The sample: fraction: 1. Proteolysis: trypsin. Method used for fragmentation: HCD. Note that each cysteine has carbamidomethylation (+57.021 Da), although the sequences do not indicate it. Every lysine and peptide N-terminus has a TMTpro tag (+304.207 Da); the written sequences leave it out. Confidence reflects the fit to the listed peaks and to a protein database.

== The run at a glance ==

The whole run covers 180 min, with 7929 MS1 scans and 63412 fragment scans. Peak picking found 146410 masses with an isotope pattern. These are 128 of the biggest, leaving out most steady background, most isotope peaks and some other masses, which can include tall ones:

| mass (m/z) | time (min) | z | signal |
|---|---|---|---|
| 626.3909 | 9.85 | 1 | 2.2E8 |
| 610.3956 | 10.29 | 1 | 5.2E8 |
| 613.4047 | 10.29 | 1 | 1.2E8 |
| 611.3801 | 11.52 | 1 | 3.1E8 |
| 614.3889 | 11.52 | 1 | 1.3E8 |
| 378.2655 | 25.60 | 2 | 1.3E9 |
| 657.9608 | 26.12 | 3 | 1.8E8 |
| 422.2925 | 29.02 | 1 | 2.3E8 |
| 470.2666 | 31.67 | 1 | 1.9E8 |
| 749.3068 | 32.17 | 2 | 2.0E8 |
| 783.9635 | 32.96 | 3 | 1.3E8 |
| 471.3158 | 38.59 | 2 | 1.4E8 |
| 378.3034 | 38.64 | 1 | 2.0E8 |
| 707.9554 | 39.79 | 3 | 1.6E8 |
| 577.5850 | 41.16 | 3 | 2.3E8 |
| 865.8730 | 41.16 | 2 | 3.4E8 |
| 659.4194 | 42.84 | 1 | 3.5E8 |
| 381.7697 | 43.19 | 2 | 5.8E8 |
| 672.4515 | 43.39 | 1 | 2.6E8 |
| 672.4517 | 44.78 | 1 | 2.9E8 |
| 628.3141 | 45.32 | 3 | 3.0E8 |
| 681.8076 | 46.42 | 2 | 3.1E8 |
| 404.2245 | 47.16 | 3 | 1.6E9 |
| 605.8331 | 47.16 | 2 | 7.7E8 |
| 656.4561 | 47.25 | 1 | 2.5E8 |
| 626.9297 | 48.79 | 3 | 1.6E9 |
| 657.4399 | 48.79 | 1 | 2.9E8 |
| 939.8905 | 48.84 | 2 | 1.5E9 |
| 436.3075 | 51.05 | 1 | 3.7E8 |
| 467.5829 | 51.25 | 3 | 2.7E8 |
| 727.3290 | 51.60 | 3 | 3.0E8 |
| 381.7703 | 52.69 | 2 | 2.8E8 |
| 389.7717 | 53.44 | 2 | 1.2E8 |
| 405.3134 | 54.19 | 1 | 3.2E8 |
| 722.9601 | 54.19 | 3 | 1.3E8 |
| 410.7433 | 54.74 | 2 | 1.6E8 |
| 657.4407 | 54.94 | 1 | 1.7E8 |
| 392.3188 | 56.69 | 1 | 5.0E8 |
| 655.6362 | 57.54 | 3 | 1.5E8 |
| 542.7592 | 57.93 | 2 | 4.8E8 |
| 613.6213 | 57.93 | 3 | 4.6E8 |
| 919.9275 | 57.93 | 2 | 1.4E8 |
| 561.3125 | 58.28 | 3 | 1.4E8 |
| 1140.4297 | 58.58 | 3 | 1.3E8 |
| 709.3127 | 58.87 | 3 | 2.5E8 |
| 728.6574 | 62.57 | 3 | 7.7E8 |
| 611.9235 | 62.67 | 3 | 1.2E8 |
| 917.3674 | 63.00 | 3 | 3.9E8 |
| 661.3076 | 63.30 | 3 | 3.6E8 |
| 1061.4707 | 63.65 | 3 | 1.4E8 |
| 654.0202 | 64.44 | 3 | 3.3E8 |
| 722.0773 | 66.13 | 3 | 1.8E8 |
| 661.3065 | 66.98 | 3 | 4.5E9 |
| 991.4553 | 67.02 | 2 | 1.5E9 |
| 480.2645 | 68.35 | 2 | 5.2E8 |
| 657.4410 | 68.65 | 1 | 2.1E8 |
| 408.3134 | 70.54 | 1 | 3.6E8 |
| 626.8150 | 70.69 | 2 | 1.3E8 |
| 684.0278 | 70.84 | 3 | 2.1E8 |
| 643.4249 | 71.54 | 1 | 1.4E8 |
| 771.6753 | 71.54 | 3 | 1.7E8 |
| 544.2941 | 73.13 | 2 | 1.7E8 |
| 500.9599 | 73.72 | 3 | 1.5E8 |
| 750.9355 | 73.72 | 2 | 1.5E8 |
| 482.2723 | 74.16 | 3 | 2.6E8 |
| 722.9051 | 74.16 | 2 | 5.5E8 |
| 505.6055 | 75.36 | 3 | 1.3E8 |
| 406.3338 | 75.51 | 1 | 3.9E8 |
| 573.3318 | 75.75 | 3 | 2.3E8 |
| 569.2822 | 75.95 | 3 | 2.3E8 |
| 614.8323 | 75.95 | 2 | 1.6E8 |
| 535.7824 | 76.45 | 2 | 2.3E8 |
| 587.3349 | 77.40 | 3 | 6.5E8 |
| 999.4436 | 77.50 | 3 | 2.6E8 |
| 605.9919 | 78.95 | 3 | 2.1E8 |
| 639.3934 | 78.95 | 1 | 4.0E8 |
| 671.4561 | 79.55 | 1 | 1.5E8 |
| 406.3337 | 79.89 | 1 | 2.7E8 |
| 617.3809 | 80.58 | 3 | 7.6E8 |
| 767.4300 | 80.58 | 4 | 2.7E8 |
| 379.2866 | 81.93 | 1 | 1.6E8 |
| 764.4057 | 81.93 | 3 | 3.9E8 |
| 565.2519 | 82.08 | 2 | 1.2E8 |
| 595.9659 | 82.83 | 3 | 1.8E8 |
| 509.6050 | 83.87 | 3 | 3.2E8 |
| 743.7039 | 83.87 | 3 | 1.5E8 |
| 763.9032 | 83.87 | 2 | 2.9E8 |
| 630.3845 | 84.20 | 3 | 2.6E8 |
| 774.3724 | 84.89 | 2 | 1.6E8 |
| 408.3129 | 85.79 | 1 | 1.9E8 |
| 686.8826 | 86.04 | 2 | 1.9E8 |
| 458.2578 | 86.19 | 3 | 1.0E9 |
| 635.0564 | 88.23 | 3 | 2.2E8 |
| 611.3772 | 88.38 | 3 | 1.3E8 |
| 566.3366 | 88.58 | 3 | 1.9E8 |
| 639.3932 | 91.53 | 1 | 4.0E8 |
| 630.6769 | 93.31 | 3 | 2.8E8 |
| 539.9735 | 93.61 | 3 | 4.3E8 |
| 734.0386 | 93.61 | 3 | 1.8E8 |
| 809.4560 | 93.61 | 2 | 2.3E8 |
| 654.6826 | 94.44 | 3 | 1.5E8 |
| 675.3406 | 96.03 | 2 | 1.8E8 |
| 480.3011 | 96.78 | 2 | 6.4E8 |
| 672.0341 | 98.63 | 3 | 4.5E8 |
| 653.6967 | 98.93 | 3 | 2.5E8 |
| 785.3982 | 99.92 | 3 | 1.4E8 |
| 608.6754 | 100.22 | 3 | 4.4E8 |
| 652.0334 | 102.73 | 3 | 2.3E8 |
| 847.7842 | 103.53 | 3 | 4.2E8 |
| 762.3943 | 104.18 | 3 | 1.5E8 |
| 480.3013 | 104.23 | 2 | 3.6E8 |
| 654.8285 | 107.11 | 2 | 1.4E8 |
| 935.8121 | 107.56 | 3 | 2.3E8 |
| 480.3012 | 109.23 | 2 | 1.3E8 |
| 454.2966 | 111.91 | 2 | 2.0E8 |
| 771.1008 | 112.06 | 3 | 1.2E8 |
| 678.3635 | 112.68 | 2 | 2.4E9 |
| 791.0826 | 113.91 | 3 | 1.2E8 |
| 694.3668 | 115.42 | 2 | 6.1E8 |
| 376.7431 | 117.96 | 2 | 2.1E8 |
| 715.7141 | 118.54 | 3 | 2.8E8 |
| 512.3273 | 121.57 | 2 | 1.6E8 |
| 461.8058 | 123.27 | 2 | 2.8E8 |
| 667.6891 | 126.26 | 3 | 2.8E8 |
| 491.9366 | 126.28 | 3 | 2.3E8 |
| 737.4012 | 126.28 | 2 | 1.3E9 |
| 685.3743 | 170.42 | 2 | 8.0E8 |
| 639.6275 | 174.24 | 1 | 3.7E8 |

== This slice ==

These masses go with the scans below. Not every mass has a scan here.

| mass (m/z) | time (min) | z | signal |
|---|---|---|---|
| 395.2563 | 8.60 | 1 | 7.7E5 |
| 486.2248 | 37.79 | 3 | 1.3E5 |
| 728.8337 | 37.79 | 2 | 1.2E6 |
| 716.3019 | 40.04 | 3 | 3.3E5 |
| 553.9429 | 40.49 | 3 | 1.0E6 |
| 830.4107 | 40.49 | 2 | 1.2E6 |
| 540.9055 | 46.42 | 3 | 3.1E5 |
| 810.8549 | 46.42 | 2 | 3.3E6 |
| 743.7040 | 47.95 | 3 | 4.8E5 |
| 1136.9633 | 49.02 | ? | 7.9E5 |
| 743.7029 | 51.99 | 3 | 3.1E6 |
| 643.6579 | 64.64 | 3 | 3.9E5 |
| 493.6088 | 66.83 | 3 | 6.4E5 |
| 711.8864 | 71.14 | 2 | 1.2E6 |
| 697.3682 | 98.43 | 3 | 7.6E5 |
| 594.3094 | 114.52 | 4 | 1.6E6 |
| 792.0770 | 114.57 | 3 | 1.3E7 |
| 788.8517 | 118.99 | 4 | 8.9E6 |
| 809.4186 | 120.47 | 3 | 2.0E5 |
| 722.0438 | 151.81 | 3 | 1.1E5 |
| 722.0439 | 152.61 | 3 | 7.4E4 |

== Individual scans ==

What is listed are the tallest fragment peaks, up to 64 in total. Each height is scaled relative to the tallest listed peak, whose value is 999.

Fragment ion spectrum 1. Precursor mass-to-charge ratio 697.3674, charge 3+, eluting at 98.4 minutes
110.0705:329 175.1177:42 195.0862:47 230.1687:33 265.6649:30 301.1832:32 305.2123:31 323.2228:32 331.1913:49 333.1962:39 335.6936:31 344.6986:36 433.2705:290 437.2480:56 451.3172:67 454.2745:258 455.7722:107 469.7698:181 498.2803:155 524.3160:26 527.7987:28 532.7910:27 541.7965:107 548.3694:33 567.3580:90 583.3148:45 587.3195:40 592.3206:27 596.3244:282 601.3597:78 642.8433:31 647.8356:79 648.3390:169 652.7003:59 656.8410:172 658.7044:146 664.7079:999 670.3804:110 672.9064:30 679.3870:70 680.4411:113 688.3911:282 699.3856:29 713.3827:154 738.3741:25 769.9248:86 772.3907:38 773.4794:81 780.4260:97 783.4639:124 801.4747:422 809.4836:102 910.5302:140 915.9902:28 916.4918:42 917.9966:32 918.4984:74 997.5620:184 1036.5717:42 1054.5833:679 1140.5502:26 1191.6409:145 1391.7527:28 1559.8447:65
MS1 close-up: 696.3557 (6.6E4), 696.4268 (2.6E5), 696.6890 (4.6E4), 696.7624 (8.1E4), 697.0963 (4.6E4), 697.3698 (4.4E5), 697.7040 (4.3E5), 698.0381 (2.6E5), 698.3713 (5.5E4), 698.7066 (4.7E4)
Hits:
  QPASLHGSTELLPLS(+79.97)R (prob. 0.95)
What each peak is:
ion	m/z
Imm-H	110.07
y1	175.12
int(HG)	195.09
intact tag	305.21
b1	433.27
y4-H3PO4	454.27
y8-H3PO4++	455.77
b6++	469.77
b7++	498.28
y10-H3PO4++	527.80
b8-H2O++	532.79
b8++	541.80
y5-H3PO4	567.36
b9-H2O++	583.31
b9++	592.32
y11-H3PO4++	596.32
b3	601.36
b10-H2O++	647.84
b10++	656.84
parent-H3PO4+++	664.71
b4-H2O	670.38
y6-H3PO4	680.44
b4	688.39
b11++	713.38
b12++	769.92
a5	773.48
y15-H3PO4++	780.43
b5-H2O	783.46
b5	801.47
y7-H3PO4	809.48
y8-H3PO4	910.53
y9-H3PO4	997.56
y10-H3PO4	1054.58
y11-H3PO4	1191.64
y13-H3PO4	1391.75
y15-H3PO4	1559.84

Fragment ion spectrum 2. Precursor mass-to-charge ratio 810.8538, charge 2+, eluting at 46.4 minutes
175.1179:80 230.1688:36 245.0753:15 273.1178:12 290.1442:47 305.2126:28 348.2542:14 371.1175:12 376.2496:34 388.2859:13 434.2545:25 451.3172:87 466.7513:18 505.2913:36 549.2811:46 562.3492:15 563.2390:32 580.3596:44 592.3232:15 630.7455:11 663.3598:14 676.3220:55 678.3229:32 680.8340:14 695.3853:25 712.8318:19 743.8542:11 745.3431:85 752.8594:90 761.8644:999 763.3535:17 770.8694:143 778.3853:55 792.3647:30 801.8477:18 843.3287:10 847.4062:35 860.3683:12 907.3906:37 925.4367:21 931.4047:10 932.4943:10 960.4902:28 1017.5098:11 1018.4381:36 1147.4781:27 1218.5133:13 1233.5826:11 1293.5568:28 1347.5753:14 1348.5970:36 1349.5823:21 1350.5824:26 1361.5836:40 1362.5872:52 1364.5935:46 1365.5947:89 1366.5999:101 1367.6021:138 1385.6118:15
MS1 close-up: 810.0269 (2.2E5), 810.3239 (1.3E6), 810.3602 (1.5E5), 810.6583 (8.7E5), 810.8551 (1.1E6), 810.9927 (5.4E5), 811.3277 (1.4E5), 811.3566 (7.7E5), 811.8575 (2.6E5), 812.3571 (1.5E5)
Hits:
  AESADS(+79.97)LGSEDR (prob. 0.99)
What each peak is:
ion	m/z
y1	175.12
int(ED)	245.08
y2-NH3	273.12
y2	290.14
intact tag	305.21
a1	348.25
b1	376.25
b2	505.29
y5	563.24
b3	592.32
b4	663.36
y6	676.32
y7-H3PO4	745.34
parent-H3PO4++	761.86
b5	778.39
parent-H2O++	801.85
b6-H3PO4	847.41
y8-H3PO4	860.37
y9-H3PO4	931.40
b7-H3PO4	960.49
b8-H3PO4	1017.51
y10-H3PO4	1018.44
y11-H3PO4	1147.48
b10-H3PO4	1233.58

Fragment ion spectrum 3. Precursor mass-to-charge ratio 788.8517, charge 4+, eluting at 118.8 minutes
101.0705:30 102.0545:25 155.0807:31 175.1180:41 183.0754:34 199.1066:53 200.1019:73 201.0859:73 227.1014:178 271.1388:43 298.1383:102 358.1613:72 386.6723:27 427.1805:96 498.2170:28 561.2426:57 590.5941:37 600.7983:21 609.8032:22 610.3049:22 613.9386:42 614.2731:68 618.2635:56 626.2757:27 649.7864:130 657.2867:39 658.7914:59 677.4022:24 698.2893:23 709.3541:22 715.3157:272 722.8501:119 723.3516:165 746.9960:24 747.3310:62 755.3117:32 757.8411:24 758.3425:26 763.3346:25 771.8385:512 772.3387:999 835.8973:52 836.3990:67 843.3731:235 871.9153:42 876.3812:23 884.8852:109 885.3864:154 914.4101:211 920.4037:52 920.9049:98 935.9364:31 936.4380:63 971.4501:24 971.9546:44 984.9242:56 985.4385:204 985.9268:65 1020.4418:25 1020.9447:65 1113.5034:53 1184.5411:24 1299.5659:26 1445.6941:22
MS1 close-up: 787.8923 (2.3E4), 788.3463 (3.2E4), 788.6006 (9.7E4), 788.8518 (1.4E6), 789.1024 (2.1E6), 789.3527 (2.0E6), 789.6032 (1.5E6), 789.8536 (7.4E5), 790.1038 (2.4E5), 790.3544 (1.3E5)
Hits:
  RFSFCFS(+79.97)PEPEAEAQAAAGPGPCER (prob. 0.80)
  RFS(+79.97)FCFSPEPEAEAQAAAGPGPCER (prob. 0.20)
Same sequence; the site is what is uncertain.
What each peak is under the best match:
ion	m/z
Imm-Q	101.07
Imm-E	102.05
int(GP)	155.08
y1	175.12
int(EA-H2O)	183.08
int(PE-CO)	199.11
int(AQ)	200.10
int(EA)	201.09
int(PE)	227.10
int(AQA)	271.14
int(PEA)	298.14
y6++	358.16
y7++	386.67
int(EPEA)	427.18
int(PEAEA)	498.22
y4	561.24
b7-H3PO4++	609.80
b7-H3PO4++ 13C	610.30
y5	618.26
int(PEAEAQ)	626.28
b7-H2O++	649.79
b7++	658.79
b3-H2O	677.40
y6-NH3	698.29
y6	715.32
b9-H3PO4++	722.85
b9-H3PO4++ 13C	723.35
y7-NH3	755.31
b9++	771.84
y7	772.34
b11-H3PO4++	835.90
b11-H3PO4++ 13C	836.40
y8	843.37
b11++	884.89
b11++ 13C	885.39
y9	914.41
b12++	920.40
b12++ 13C	920.90
b13-H3PO4++	935.94
b13-H3PO4++ 13C	936.44
b14-H3PO4++	971.45
b14-H3PO4++ 13C	971.95
b13++	984.92
y10	985.44
b14++	1020.44
y11	1113.50
y12	1184.54

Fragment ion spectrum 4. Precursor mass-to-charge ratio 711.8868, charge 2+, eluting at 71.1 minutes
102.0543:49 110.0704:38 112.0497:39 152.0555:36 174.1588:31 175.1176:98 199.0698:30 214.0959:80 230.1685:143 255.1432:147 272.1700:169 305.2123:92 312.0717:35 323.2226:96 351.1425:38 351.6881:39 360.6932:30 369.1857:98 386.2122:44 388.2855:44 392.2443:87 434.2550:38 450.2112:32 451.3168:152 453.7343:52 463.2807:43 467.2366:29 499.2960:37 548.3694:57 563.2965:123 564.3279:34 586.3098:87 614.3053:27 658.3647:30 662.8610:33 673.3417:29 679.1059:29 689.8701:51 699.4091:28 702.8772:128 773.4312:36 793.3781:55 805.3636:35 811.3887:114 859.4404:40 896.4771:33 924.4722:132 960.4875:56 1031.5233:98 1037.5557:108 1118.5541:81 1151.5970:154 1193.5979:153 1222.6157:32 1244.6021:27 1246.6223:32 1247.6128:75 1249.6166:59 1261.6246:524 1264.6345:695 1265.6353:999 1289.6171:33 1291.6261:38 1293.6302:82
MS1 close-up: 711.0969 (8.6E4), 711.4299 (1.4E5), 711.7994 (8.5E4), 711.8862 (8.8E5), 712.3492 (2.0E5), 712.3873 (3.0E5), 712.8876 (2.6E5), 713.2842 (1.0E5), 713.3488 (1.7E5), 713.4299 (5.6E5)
Hits: not identified

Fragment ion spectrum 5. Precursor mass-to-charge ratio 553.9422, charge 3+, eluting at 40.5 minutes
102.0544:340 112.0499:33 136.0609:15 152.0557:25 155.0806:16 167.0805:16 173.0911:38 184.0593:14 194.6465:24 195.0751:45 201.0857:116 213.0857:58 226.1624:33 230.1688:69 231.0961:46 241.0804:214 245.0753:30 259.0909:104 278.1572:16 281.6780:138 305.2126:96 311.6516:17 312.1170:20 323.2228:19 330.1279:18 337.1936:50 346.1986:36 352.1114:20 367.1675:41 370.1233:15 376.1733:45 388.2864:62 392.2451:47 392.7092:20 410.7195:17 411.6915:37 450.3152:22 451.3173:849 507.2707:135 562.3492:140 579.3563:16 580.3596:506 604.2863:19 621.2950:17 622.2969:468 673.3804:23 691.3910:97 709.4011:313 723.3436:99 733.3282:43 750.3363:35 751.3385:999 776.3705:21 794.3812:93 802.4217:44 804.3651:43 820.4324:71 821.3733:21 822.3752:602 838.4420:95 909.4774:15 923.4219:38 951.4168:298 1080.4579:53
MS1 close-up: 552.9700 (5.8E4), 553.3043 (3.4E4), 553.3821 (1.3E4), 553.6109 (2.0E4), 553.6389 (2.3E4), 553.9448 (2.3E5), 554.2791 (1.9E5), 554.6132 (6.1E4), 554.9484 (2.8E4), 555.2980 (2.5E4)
Hits:
  SDDEAEEEK (prob. 0.99)
What each peak is:
ion	m/z
Imm-E	102.05
int(EA-CO)	173.09
int(EA)	201.09
y1++	226.16
int(EE-CO)	231.10
int(EE-H2O)	241.08
int(DE)	245.08
int(EE)	259.09
y2-H2O++	281.68
intact tag	305.21
int(EAE-H2O)	312.12
int(EAE)	330.13
y3-H2O++	346.20
b1	392.25
y4-H2O++	410.72
y1	451.32
b2	507.27
y2-H2O	562.35
y2	580.36
b3-H2O	604.29
b3	622.30
y3-H2O	691.39
y3	709.40
a4	723.34
b4-H2O	733.33
b4	751.34
a5	794.38
b5-H2O	804.37
y4-H2O	820.43
b5	822.38
y4	838.44
y5	909.48
a6	923.42
b6	951.42
b7	1080.46

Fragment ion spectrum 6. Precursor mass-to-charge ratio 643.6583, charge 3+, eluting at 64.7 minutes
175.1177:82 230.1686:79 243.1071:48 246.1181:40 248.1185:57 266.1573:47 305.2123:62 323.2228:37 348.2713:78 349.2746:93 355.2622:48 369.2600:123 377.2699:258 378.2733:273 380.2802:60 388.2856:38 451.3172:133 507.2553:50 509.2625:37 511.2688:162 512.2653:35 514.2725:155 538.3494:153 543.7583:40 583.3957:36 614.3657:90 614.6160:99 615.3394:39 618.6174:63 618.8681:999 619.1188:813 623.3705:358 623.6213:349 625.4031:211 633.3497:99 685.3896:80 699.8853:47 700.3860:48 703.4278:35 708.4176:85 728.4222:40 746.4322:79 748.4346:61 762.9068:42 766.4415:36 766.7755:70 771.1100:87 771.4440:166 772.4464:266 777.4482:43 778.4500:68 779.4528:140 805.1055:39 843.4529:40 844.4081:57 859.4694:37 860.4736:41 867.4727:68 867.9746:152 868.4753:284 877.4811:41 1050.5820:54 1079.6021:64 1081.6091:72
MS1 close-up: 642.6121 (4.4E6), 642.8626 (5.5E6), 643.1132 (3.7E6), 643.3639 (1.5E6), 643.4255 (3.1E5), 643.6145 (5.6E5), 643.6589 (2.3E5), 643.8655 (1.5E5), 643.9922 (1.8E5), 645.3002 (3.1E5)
Hits:
  TSS(+79.97)AINQASM(+15.99)SK (prob. 0.55)
  TS(+79.97)SAINQASM(+15.99)SK (prob. 0.30)
Same sequence; the site is what is uncertain.
What each peak is under the best match:
ion	m/z
intact tag	305.21
y1	451.32
y2	538.35
b4-H3PO4	633.35
y3	685.39
y4-CH4SO	708.42
b5-H3PO4	746.43
y5-CH4SO	779.45
y5	843.45
b5	844.41
b6-H3PO4	860.47

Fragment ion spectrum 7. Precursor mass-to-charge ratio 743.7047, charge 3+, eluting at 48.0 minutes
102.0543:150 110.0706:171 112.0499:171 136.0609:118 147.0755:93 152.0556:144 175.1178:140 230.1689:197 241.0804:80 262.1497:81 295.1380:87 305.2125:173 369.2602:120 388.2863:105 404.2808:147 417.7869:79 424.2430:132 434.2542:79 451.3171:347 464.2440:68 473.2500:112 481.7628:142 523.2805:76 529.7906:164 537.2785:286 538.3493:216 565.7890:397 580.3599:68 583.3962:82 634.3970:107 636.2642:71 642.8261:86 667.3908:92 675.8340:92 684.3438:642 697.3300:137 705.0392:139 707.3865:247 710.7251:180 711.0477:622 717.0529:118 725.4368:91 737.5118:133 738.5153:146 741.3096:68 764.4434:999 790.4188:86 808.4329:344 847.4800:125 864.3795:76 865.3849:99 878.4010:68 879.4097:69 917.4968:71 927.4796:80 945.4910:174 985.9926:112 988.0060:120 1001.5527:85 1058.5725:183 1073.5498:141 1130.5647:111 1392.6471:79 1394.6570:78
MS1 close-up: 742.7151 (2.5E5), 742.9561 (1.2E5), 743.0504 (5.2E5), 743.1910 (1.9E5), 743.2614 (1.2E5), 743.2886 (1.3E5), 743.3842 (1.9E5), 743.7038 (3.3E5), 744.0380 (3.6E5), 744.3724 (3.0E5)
Hits:
  VSSETHQGPGT(+79.97)PESK (prob. 0.99)
What each peak is:
ion	m/z
Imm-E	102.05
Imm-H	110.07
intact tag	305.21
b1	404.28
y5-H3PO4++	424.24
y1	451.32
b6-H2O++	464.24
b6++	473.25
y8-H3PO4++	529.79
b7++	537.28
y2	538.35
b8++	565.79
b10++	642.83
y3	667.39
b11-H3PO4++	684.34
b4	707.39
parent-H3PO4+++	711.05
y4	764.44
b5-H2O	790.42
b5	808.43
y5-H3PO4	847.48
a6	917.50
b6-H2O	927.48
b6	945.49
y7-H3PO4	1001.55
y8-H3PO4	1058.57
b7	1073.55
b8	1130.56

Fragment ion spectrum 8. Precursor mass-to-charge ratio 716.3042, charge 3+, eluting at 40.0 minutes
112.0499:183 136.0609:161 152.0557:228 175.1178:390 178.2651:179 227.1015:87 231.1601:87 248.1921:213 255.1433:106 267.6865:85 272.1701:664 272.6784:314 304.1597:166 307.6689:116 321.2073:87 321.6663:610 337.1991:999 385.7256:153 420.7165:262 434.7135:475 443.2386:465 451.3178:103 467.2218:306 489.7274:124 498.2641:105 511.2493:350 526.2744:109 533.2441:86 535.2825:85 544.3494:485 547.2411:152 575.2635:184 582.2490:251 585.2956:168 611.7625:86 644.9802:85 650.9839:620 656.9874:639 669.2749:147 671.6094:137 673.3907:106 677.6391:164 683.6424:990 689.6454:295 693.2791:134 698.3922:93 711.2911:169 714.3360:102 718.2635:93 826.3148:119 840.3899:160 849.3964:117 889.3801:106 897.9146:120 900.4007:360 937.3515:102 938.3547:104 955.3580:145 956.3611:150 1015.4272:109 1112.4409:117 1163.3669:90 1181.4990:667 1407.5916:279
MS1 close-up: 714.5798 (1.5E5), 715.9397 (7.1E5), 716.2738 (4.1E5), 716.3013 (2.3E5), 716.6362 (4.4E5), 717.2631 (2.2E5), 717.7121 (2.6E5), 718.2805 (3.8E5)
Hits:
  RT(+79.97)PEPS(+79.97)DGEESPEPR (prob. 0.99)
What each peak is:
ion	m/z
y1	175.12
int(PE)	227.10
b1++	231.16
y2-NH3	255.14
y2	272.17
b2-H3PO4++	272.68
b3-H3PO4++	321.21
b2++	321.67
b4-H3PO4++	385.73
b4++	434.71
y4	498.26
b2-H3PO4	544.35
b7-H3PO4++	575.26
y5	585.30
parent-H3PO4+++	683.64
y6	714.34
b13-H3PO4++	889.38
y8	900.40
y9	1015.43
y11-H3PO4	1181.50
y13-H3PO4	1407.59

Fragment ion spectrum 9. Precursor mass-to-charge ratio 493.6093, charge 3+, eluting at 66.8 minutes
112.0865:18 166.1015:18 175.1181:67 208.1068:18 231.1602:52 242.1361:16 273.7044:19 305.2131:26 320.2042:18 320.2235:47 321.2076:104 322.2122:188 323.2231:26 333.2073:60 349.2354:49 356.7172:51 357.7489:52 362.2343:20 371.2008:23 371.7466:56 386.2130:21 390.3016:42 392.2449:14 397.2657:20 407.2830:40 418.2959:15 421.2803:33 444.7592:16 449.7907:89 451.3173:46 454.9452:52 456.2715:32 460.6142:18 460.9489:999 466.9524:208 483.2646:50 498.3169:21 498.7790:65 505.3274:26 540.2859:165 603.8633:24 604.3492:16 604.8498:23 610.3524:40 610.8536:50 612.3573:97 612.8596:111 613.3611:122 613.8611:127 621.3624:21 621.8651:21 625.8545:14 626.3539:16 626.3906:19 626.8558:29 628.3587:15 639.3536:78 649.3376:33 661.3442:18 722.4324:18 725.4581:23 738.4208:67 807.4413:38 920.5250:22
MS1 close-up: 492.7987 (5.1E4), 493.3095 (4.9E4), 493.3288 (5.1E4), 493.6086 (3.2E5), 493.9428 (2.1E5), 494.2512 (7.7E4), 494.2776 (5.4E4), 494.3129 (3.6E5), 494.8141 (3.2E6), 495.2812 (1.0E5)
Hits:
  RLS(+79.97)VVGPPNR (prob. 0.99)
What each peak is:
ion	m/z
Imm-R-NH3	112.09
y1	175.12
b1++	231.16
y4++	242.14
intact tag	305.21
b3-H3PO4++	322.21
b3++	371.20
b4-H3PO4++	371.75
y3	386.21
b5-H3PO4++	421.28
b6-H3PO4++	449.79
parent-H3PO4+++	460.95
y4	483.26
b7-H3PO4++	498.32
b6++	498.78
y5	540.29
b9-H3PO4++	603.86
y6	639.35
y7	738.42
y8-H3PO4	807.44
y9-H3PO4	920.53

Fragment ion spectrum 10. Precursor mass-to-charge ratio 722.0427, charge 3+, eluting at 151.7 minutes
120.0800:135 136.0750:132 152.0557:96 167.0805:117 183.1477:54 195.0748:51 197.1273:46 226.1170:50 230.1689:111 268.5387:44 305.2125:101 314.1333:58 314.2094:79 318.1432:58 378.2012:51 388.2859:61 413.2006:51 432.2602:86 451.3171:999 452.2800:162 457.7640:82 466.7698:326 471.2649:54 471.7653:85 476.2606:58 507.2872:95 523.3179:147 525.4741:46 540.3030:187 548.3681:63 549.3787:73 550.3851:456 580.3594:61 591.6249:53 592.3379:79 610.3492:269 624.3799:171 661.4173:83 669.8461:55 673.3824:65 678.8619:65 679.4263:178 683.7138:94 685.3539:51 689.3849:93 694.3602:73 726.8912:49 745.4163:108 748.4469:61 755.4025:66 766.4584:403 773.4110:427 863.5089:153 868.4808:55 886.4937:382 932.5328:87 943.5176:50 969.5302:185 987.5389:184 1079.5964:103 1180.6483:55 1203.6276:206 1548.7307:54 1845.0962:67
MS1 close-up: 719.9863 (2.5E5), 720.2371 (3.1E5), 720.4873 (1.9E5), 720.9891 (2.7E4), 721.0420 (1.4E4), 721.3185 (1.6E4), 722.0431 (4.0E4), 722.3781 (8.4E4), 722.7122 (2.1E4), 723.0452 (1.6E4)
Hits:
  FASYLTFS(+79.97)PSEVK (prob. 0.99)
What each peak is:
ion	m/z
Imm-F	120.08
Imm-Y	136.08
intact tag	305.21
int(PSE)	314.13
int(YLT)	378.20
int(PSEV)	413.20
y5++	432.26
y1	451.32
b1	452.28
y6-H3PO4++	466.77
b2	523.32
y7-H3PO4++	540.30
y2	550.39
b3-H2O	592.34
b3	610.35
y3-H2O	661.42
y3	679.43
parent-H3PO4+++	689.38
a4	745.42
y4-H2O	748.45
b4-H2O	755.40
y4	766.46
b4	773.41
y5	863.51
b5-H2O	868.48
b5	886.49
y6-H3PO4	932.53
b6-H2O	969.53
b6	987.54
y7-H3PO4	1079.60
y8-H3PO4	1180.65
b8-H3PO4	1203.63

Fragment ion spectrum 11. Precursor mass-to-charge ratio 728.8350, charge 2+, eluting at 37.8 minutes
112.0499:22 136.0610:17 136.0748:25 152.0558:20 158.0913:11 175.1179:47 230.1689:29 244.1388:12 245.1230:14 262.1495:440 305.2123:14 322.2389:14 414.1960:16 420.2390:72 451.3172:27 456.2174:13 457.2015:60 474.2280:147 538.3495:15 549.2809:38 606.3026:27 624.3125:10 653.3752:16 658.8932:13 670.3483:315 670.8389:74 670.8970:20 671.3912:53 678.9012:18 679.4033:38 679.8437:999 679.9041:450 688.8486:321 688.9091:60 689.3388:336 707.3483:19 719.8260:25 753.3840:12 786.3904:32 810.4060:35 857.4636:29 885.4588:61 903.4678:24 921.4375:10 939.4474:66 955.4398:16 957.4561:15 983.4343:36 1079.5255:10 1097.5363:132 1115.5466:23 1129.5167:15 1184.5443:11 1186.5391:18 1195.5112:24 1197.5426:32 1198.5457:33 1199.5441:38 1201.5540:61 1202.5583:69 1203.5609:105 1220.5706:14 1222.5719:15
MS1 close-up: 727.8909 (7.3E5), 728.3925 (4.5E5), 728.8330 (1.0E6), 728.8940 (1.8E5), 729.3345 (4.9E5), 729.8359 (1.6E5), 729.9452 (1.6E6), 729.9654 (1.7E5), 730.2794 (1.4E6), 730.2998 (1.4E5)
Hits:
  DEGT(+79.97)PVPDSR (prob. 0.99)
What each peak is:
ion	m/z
y1-NH3	158.09
y1	175.12
y2-H2O	244.14
y2-NH3	245.12
y2	262.15
intact tag	305.21
b1	420.24
y4-H2O	456.22
y4-NH3	457.20
y4	474.23
b2	549.28
b3	606.30
y6	670.35
parent-H3PO4++	679.84
b4-H3PO4	689.34
parent-H2O++	719.83
y7-H3PO4	753.38
b5-H3PO4	786.39
y8-H3PO4	810.41
b6-H3PO4	885.46
y9-H3PO4	939.45
a6	955.44
b6	983.43
b8-H3PO4	1097.54
b8	1195.51

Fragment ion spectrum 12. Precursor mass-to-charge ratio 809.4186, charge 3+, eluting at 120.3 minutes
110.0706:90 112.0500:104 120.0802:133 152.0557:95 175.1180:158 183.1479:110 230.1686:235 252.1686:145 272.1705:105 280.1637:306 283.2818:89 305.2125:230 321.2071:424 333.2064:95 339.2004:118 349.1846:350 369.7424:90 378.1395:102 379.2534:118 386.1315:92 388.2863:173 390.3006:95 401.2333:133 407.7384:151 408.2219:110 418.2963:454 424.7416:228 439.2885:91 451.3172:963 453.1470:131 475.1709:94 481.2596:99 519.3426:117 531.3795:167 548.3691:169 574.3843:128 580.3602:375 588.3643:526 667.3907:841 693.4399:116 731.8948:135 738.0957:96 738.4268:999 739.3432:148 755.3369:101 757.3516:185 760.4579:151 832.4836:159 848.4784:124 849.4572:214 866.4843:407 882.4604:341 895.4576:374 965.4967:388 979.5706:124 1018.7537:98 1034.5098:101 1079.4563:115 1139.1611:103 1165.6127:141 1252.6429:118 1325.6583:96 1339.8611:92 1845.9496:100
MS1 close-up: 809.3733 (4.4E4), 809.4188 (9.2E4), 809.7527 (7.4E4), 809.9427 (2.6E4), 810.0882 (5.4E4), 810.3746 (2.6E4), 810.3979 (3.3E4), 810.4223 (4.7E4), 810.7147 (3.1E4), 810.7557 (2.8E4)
Hits:
  LTS(+79.97)PVT(+79.97)SISPIQASEK (prob. 0.55)
  LTS(+79.97)PVTS(+79.97)ISPIQASEK (prob. 0.20)
  LTS(+79.97)PVTSIS(+79.97)PIQASEK (prob. 0.20)
Same sequence; the site is what is uncertain.
What each peak is under the best match:
ion	m/z
intact tag	305.21
int(PIQ)	339.20
int(PVT(+79.97))	378.14
a1	390.30
b1	418.30
y5-H2O++	424.74
y1	451.32
b2	519.34
y2	580.36
b3-H3PO4	588.36
y3	667.39
y4	738.43
y5-H2O	848.48
y5-NH3	849.46
y5	866.48
b5	882.46
b6-H3PO4	965.50
y6	979.57
b8-H3PO4	1165.61
b9-H3PO4	1252.64

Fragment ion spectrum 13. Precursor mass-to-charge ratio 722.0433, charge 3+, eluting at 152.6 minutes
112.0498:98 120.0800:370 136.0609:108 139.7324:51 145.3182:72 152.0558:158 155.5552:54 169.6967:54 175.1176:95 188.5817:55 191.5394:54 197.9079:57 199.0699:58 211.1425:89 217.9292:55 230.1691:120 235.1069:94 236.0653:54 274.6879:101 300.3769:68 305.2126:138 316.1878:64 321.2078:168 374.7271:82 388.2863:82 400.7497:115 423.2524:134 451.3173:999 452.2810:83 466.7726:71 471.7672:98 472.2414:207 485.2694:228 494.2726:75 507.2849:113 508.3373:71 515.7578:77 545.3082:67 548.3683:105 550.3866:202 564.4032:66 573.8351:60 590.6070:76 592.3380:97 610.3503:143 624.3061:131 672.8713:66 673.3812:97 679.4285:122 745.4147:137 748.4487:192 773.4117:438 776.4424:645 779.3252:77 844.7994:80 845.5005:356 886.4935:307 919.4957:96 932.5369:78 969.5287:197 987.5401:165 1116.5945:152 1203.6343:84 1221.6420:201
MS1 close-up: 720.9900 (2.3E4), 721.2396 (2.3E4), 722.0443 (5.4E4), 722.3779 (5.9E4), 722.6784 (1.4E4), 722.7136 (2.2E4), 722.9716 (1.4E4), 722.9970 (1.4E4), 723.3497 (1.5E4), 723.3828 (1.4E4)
The same precursor as scan 10. A modification may sit on another residue here, which would move the fragments between the two sites. Shared peaks include scan 10's b1, b3, b4, b5, b6, y1, y2 and y3.
Hits:
  FASYLTFSPS(+79.97)EVK (prob. 0.99)
What each peak is:
ion	m/z
Imm-F	120.08
int(FS)	235.11
intact tag	305.21
y4-H3PO4++	374.73
y5-H3PO4++	423.25
y1	451.32
b1	452.28
y6-H3PO4++	466.77
y5++	472.24
y6++	515.76
y2	550.39
b3-H2O	592.34
b3	610.35
y3	679.43
a4	745.41
y4-H3PO4	748.45
b4	773.41
y5-H3PO4	845.50
b5	886.49
y6-H3PO4	932.54
b6-H2O	969.53
b6	987.54
b7-H2O	1116.59
b8-H2O	1203.63
b8	1221.64

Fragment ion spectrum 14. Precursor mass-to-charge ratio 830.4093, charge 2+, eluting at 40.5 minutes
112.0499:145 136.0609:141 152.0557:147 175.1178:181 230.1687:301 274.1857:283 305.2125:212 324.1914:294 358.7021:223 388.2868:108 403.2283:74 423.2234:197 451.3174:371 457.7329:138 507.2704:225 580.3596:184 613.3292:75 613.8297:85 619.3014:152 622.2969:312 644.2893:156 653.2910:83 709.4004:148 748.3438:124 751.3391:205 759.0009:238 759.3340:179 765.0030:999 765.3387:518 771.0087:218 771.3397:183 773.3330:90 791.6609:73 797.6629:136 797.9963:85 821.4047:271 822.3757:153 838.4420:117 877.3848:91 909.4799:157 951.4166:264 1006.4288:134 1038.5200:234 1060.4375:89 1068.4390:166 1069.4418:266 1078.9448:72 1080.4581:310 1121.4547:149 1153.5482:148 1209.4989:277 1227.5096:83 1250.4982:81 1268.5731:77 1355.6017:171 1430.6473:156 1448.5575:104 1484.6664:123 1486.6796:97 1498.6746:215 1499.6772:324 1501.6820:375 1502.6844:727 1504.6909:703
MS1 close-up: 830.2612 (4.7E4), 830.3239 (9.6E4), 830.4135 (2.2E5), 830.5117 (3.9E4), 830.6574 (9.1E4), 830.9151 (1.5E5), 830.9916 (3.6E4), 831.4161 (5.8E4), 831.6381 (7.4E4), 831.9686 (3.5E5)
Same neutral mass as scan 5, in a different charge state and at about the same time. The peaks in common include scan 5's b5, b6, b7, y1, y2, y3, y4 and y5.
Hits:
  SDDEAEEEK (prob. 0.99)
What each peak is:
ion	m/z
intact tag	305.21
y1	451.32
b2	507.27
y2	580.36
b3	622.30
y3	709.40
b4	751.34
parent-H2O++	821.40
b5	822.38
y4	838.44
y5	909.48
b6	951.42
y6	1038.52
b7	1080.46
y7	1153.55
b8	1209.50
y8	1268.57

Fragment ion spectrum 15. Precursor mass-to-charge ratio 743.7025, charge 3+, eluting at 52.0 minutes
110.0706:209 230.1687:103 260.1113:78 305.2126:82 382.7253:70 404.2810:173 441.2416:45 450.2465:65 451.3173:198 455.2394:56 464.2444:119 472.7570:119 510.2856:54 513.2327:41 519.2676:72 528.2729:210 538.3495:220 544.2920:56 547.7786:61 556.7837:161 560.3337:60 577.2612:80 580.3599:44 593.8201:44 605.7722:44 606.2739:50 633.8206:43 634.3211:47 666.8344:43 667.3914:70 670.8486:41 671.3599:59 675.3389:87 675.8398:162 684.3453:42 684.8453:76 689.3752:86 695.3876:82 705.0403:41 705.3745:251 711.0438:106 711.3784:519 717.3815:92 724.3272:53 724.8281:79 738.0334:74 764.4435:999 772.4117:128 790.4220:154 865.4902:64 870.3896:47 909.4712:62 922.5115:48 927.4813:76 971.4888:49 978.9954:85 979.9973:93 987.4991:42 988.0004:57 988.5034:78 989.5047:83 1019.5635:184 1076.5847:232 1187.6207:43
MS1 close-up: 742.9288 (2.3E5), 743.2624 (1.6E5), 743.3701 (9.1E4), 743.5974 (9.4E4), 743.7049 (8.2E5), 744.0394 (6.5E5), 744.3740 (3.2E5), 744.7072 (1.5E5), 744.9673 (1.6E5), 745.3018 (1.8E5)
Same precursor as scan 7, but 4 min later. A modification may sit on another residue here, which would move the fragments between the two sites. Recurring here: that scan's b1, y1, y2, y3 and y4.
Hits:
  VSS(+79.97)ETHQGPGTPESK (prob. 0.60)
  VS(+79.97)SETHQGPGTPESK (prob. 0.35)
Same sequence; the site is what is uncertain.
What each peak is under the best match:
ion	m/z
Imm-H	110.07
intact tag	305.21
y4++	382.73
b1	404.28
y1	451.32
b6-H3PO4++	464.24
y7++	510.29
b6++	513.23
b7-H3PO4++	528.27
y2	538.35
b8-H3PO4++	556.78
b3-H3PO4	560.33
b7++	577.26
y9-H2O++	593.82
b8++	605.77
b8++ 13C	606.27
b10-H3PO4++	633.82
b10-H3PO4++ 13C	634.32
y3	667.39
y10++	671.36
b11-H3PO4++	684.35
b4-H3PO4	689.38
parent-H3PO4+++	711.04
b11-H2O++	724.33
b11-H2O++ 13C	724.83
parent-NH3+++	738.03
y4	764.44
b5-H3PO4	790.42
y5	865.49
b5-H2O	870.39
y6	922.51
b6-H3PO4	927.48
y7	1019.56
y8	1076.58
y9-NH3	1187.62

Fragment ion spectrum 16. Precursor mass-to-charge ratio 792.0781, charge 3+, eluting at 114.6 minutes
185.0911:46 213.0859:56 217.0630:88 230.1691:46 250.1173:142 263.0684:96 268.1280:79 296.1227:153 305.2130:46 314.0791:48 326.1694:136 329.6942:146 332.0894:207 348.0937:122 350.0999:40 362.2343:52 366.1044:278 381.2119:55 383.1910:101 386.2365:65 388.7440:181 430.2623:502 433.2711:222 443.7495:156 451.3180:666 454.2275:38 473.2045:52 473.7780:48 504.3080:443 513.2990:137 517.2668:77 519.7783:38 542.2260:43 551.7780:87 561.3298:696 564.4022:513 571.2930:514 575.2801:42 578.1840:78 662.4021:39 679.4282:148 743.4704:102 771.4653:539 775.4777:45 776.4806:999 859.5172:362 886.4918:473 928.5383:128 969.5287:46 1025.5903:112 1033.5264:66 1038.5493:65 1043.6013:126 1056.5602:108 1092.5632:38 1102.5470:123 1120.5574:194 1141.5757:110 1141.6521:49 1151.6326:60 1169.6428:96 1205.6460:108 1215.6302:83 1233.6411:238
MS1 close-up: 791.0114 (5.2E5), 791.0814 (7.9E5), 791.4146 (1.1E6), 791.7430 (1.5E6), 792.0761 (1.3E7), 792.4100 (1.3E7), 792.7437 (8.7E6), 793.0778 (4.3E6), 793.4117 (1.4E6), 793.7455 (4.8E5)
Hits:
  GAAGPLDM(+15.99)SLPST(+79.97)PDIK (prob. 0.95)
What each peak is:
ion	m/z
int(PS)	185.09
int(PD)	213.09
int(DM(+15.99))	263.07
intact tag	305.21
int(PLD)	326.17
int(DM(+15.99)S-H2O)	332.09
int(PST(+79.97)-H2O)	348.09
int(DM(+15.99)S)	350.10
b1	362.23
int(PST(+79.97))	366.10
int(GPLD)	383.19
y4++	388.74
y5-H3PO4++	430.26
b2	433.27
y1	451.32
int(PLDM(+15.99))	473.20
y6-H3PO4++	473.78
b3	504.31
b4	561.33
y2	564.40
y7++	571.29
int(PST(+79.97)PD)	578.18
y3-NH3	662.40
y3	679.43
a6	743.47
b6	771.47
y4	776.48
y5-H3PO4	859.52
b7	886.49
b8-CH4SO	969.53
b8	1033.53
y7-H3PO4	1043.60
b9-CH4SO	1056.56
a9	1092.56
b9-H2O	1102.55
b9	1120.56
y7	1141.58
b10-CH4SO	1169.64
a10	1205.65
b10-H2O	1215.63
b10	1233.64

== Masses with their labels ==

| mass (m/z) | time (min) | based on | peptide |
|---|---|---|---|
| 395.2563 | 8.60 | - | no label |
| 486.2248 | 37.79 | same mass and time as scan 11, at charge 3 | DEGT(+79.97)PVPDSR |
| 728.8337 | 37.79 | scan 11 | DEGT(+79.97)PVPDSR |
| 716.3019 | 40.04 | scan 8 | RT(+79.97)PEPS(+79.97)DGEESPEPR |
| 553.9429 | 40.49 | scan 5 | SDDEAEEEK |
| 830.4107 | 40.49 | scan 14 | SDDEAEEEK |
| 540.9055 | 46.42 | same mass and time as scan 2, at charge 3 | AESADS(+79.97)LGSEDR |
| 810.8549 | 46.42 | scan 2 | AESADS(+79.97)LGSEDR |
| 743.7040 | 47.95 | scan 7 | VSSETHQGPGT(+79.97)PESK |
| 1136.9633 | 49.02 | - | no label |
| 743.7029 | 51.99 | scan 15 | VSS(+79.97)ETHQGPGTPESK (site uncertain) |
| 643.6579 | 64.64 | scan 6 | TSS(+79.97)AINQASM(+15.99)SK (site uncertain) |
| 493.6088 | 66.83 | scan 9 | RLS(+79.97)VVGPPNR |
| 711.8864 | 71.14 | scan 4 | no label |
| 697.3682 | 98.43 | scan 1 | QPASLHGSTELLPLS(+79.97)R |
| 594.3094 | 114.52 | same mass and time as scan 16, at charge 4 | GAAGPLDM(+15.99)SLPST(+79.97)PDIK |
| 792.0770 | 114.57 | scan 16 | GAAGPLDM(+15.99)SLPST(+79.97)PDIK |
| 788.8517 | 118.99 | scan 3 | RFSFCFS(+79.97)PEPEAEAQAAAGPGPCER (site uncertain) |
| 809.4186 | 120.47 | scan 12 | LTS(+79.97)PVT(+79.97)SISPIQASEK (site uncertain) |
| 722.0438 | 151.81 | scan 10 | FASYLTFS(+79.97)PSEVK |
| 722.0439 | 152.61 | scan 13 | FASYLTFSPS(+79.97)EVK |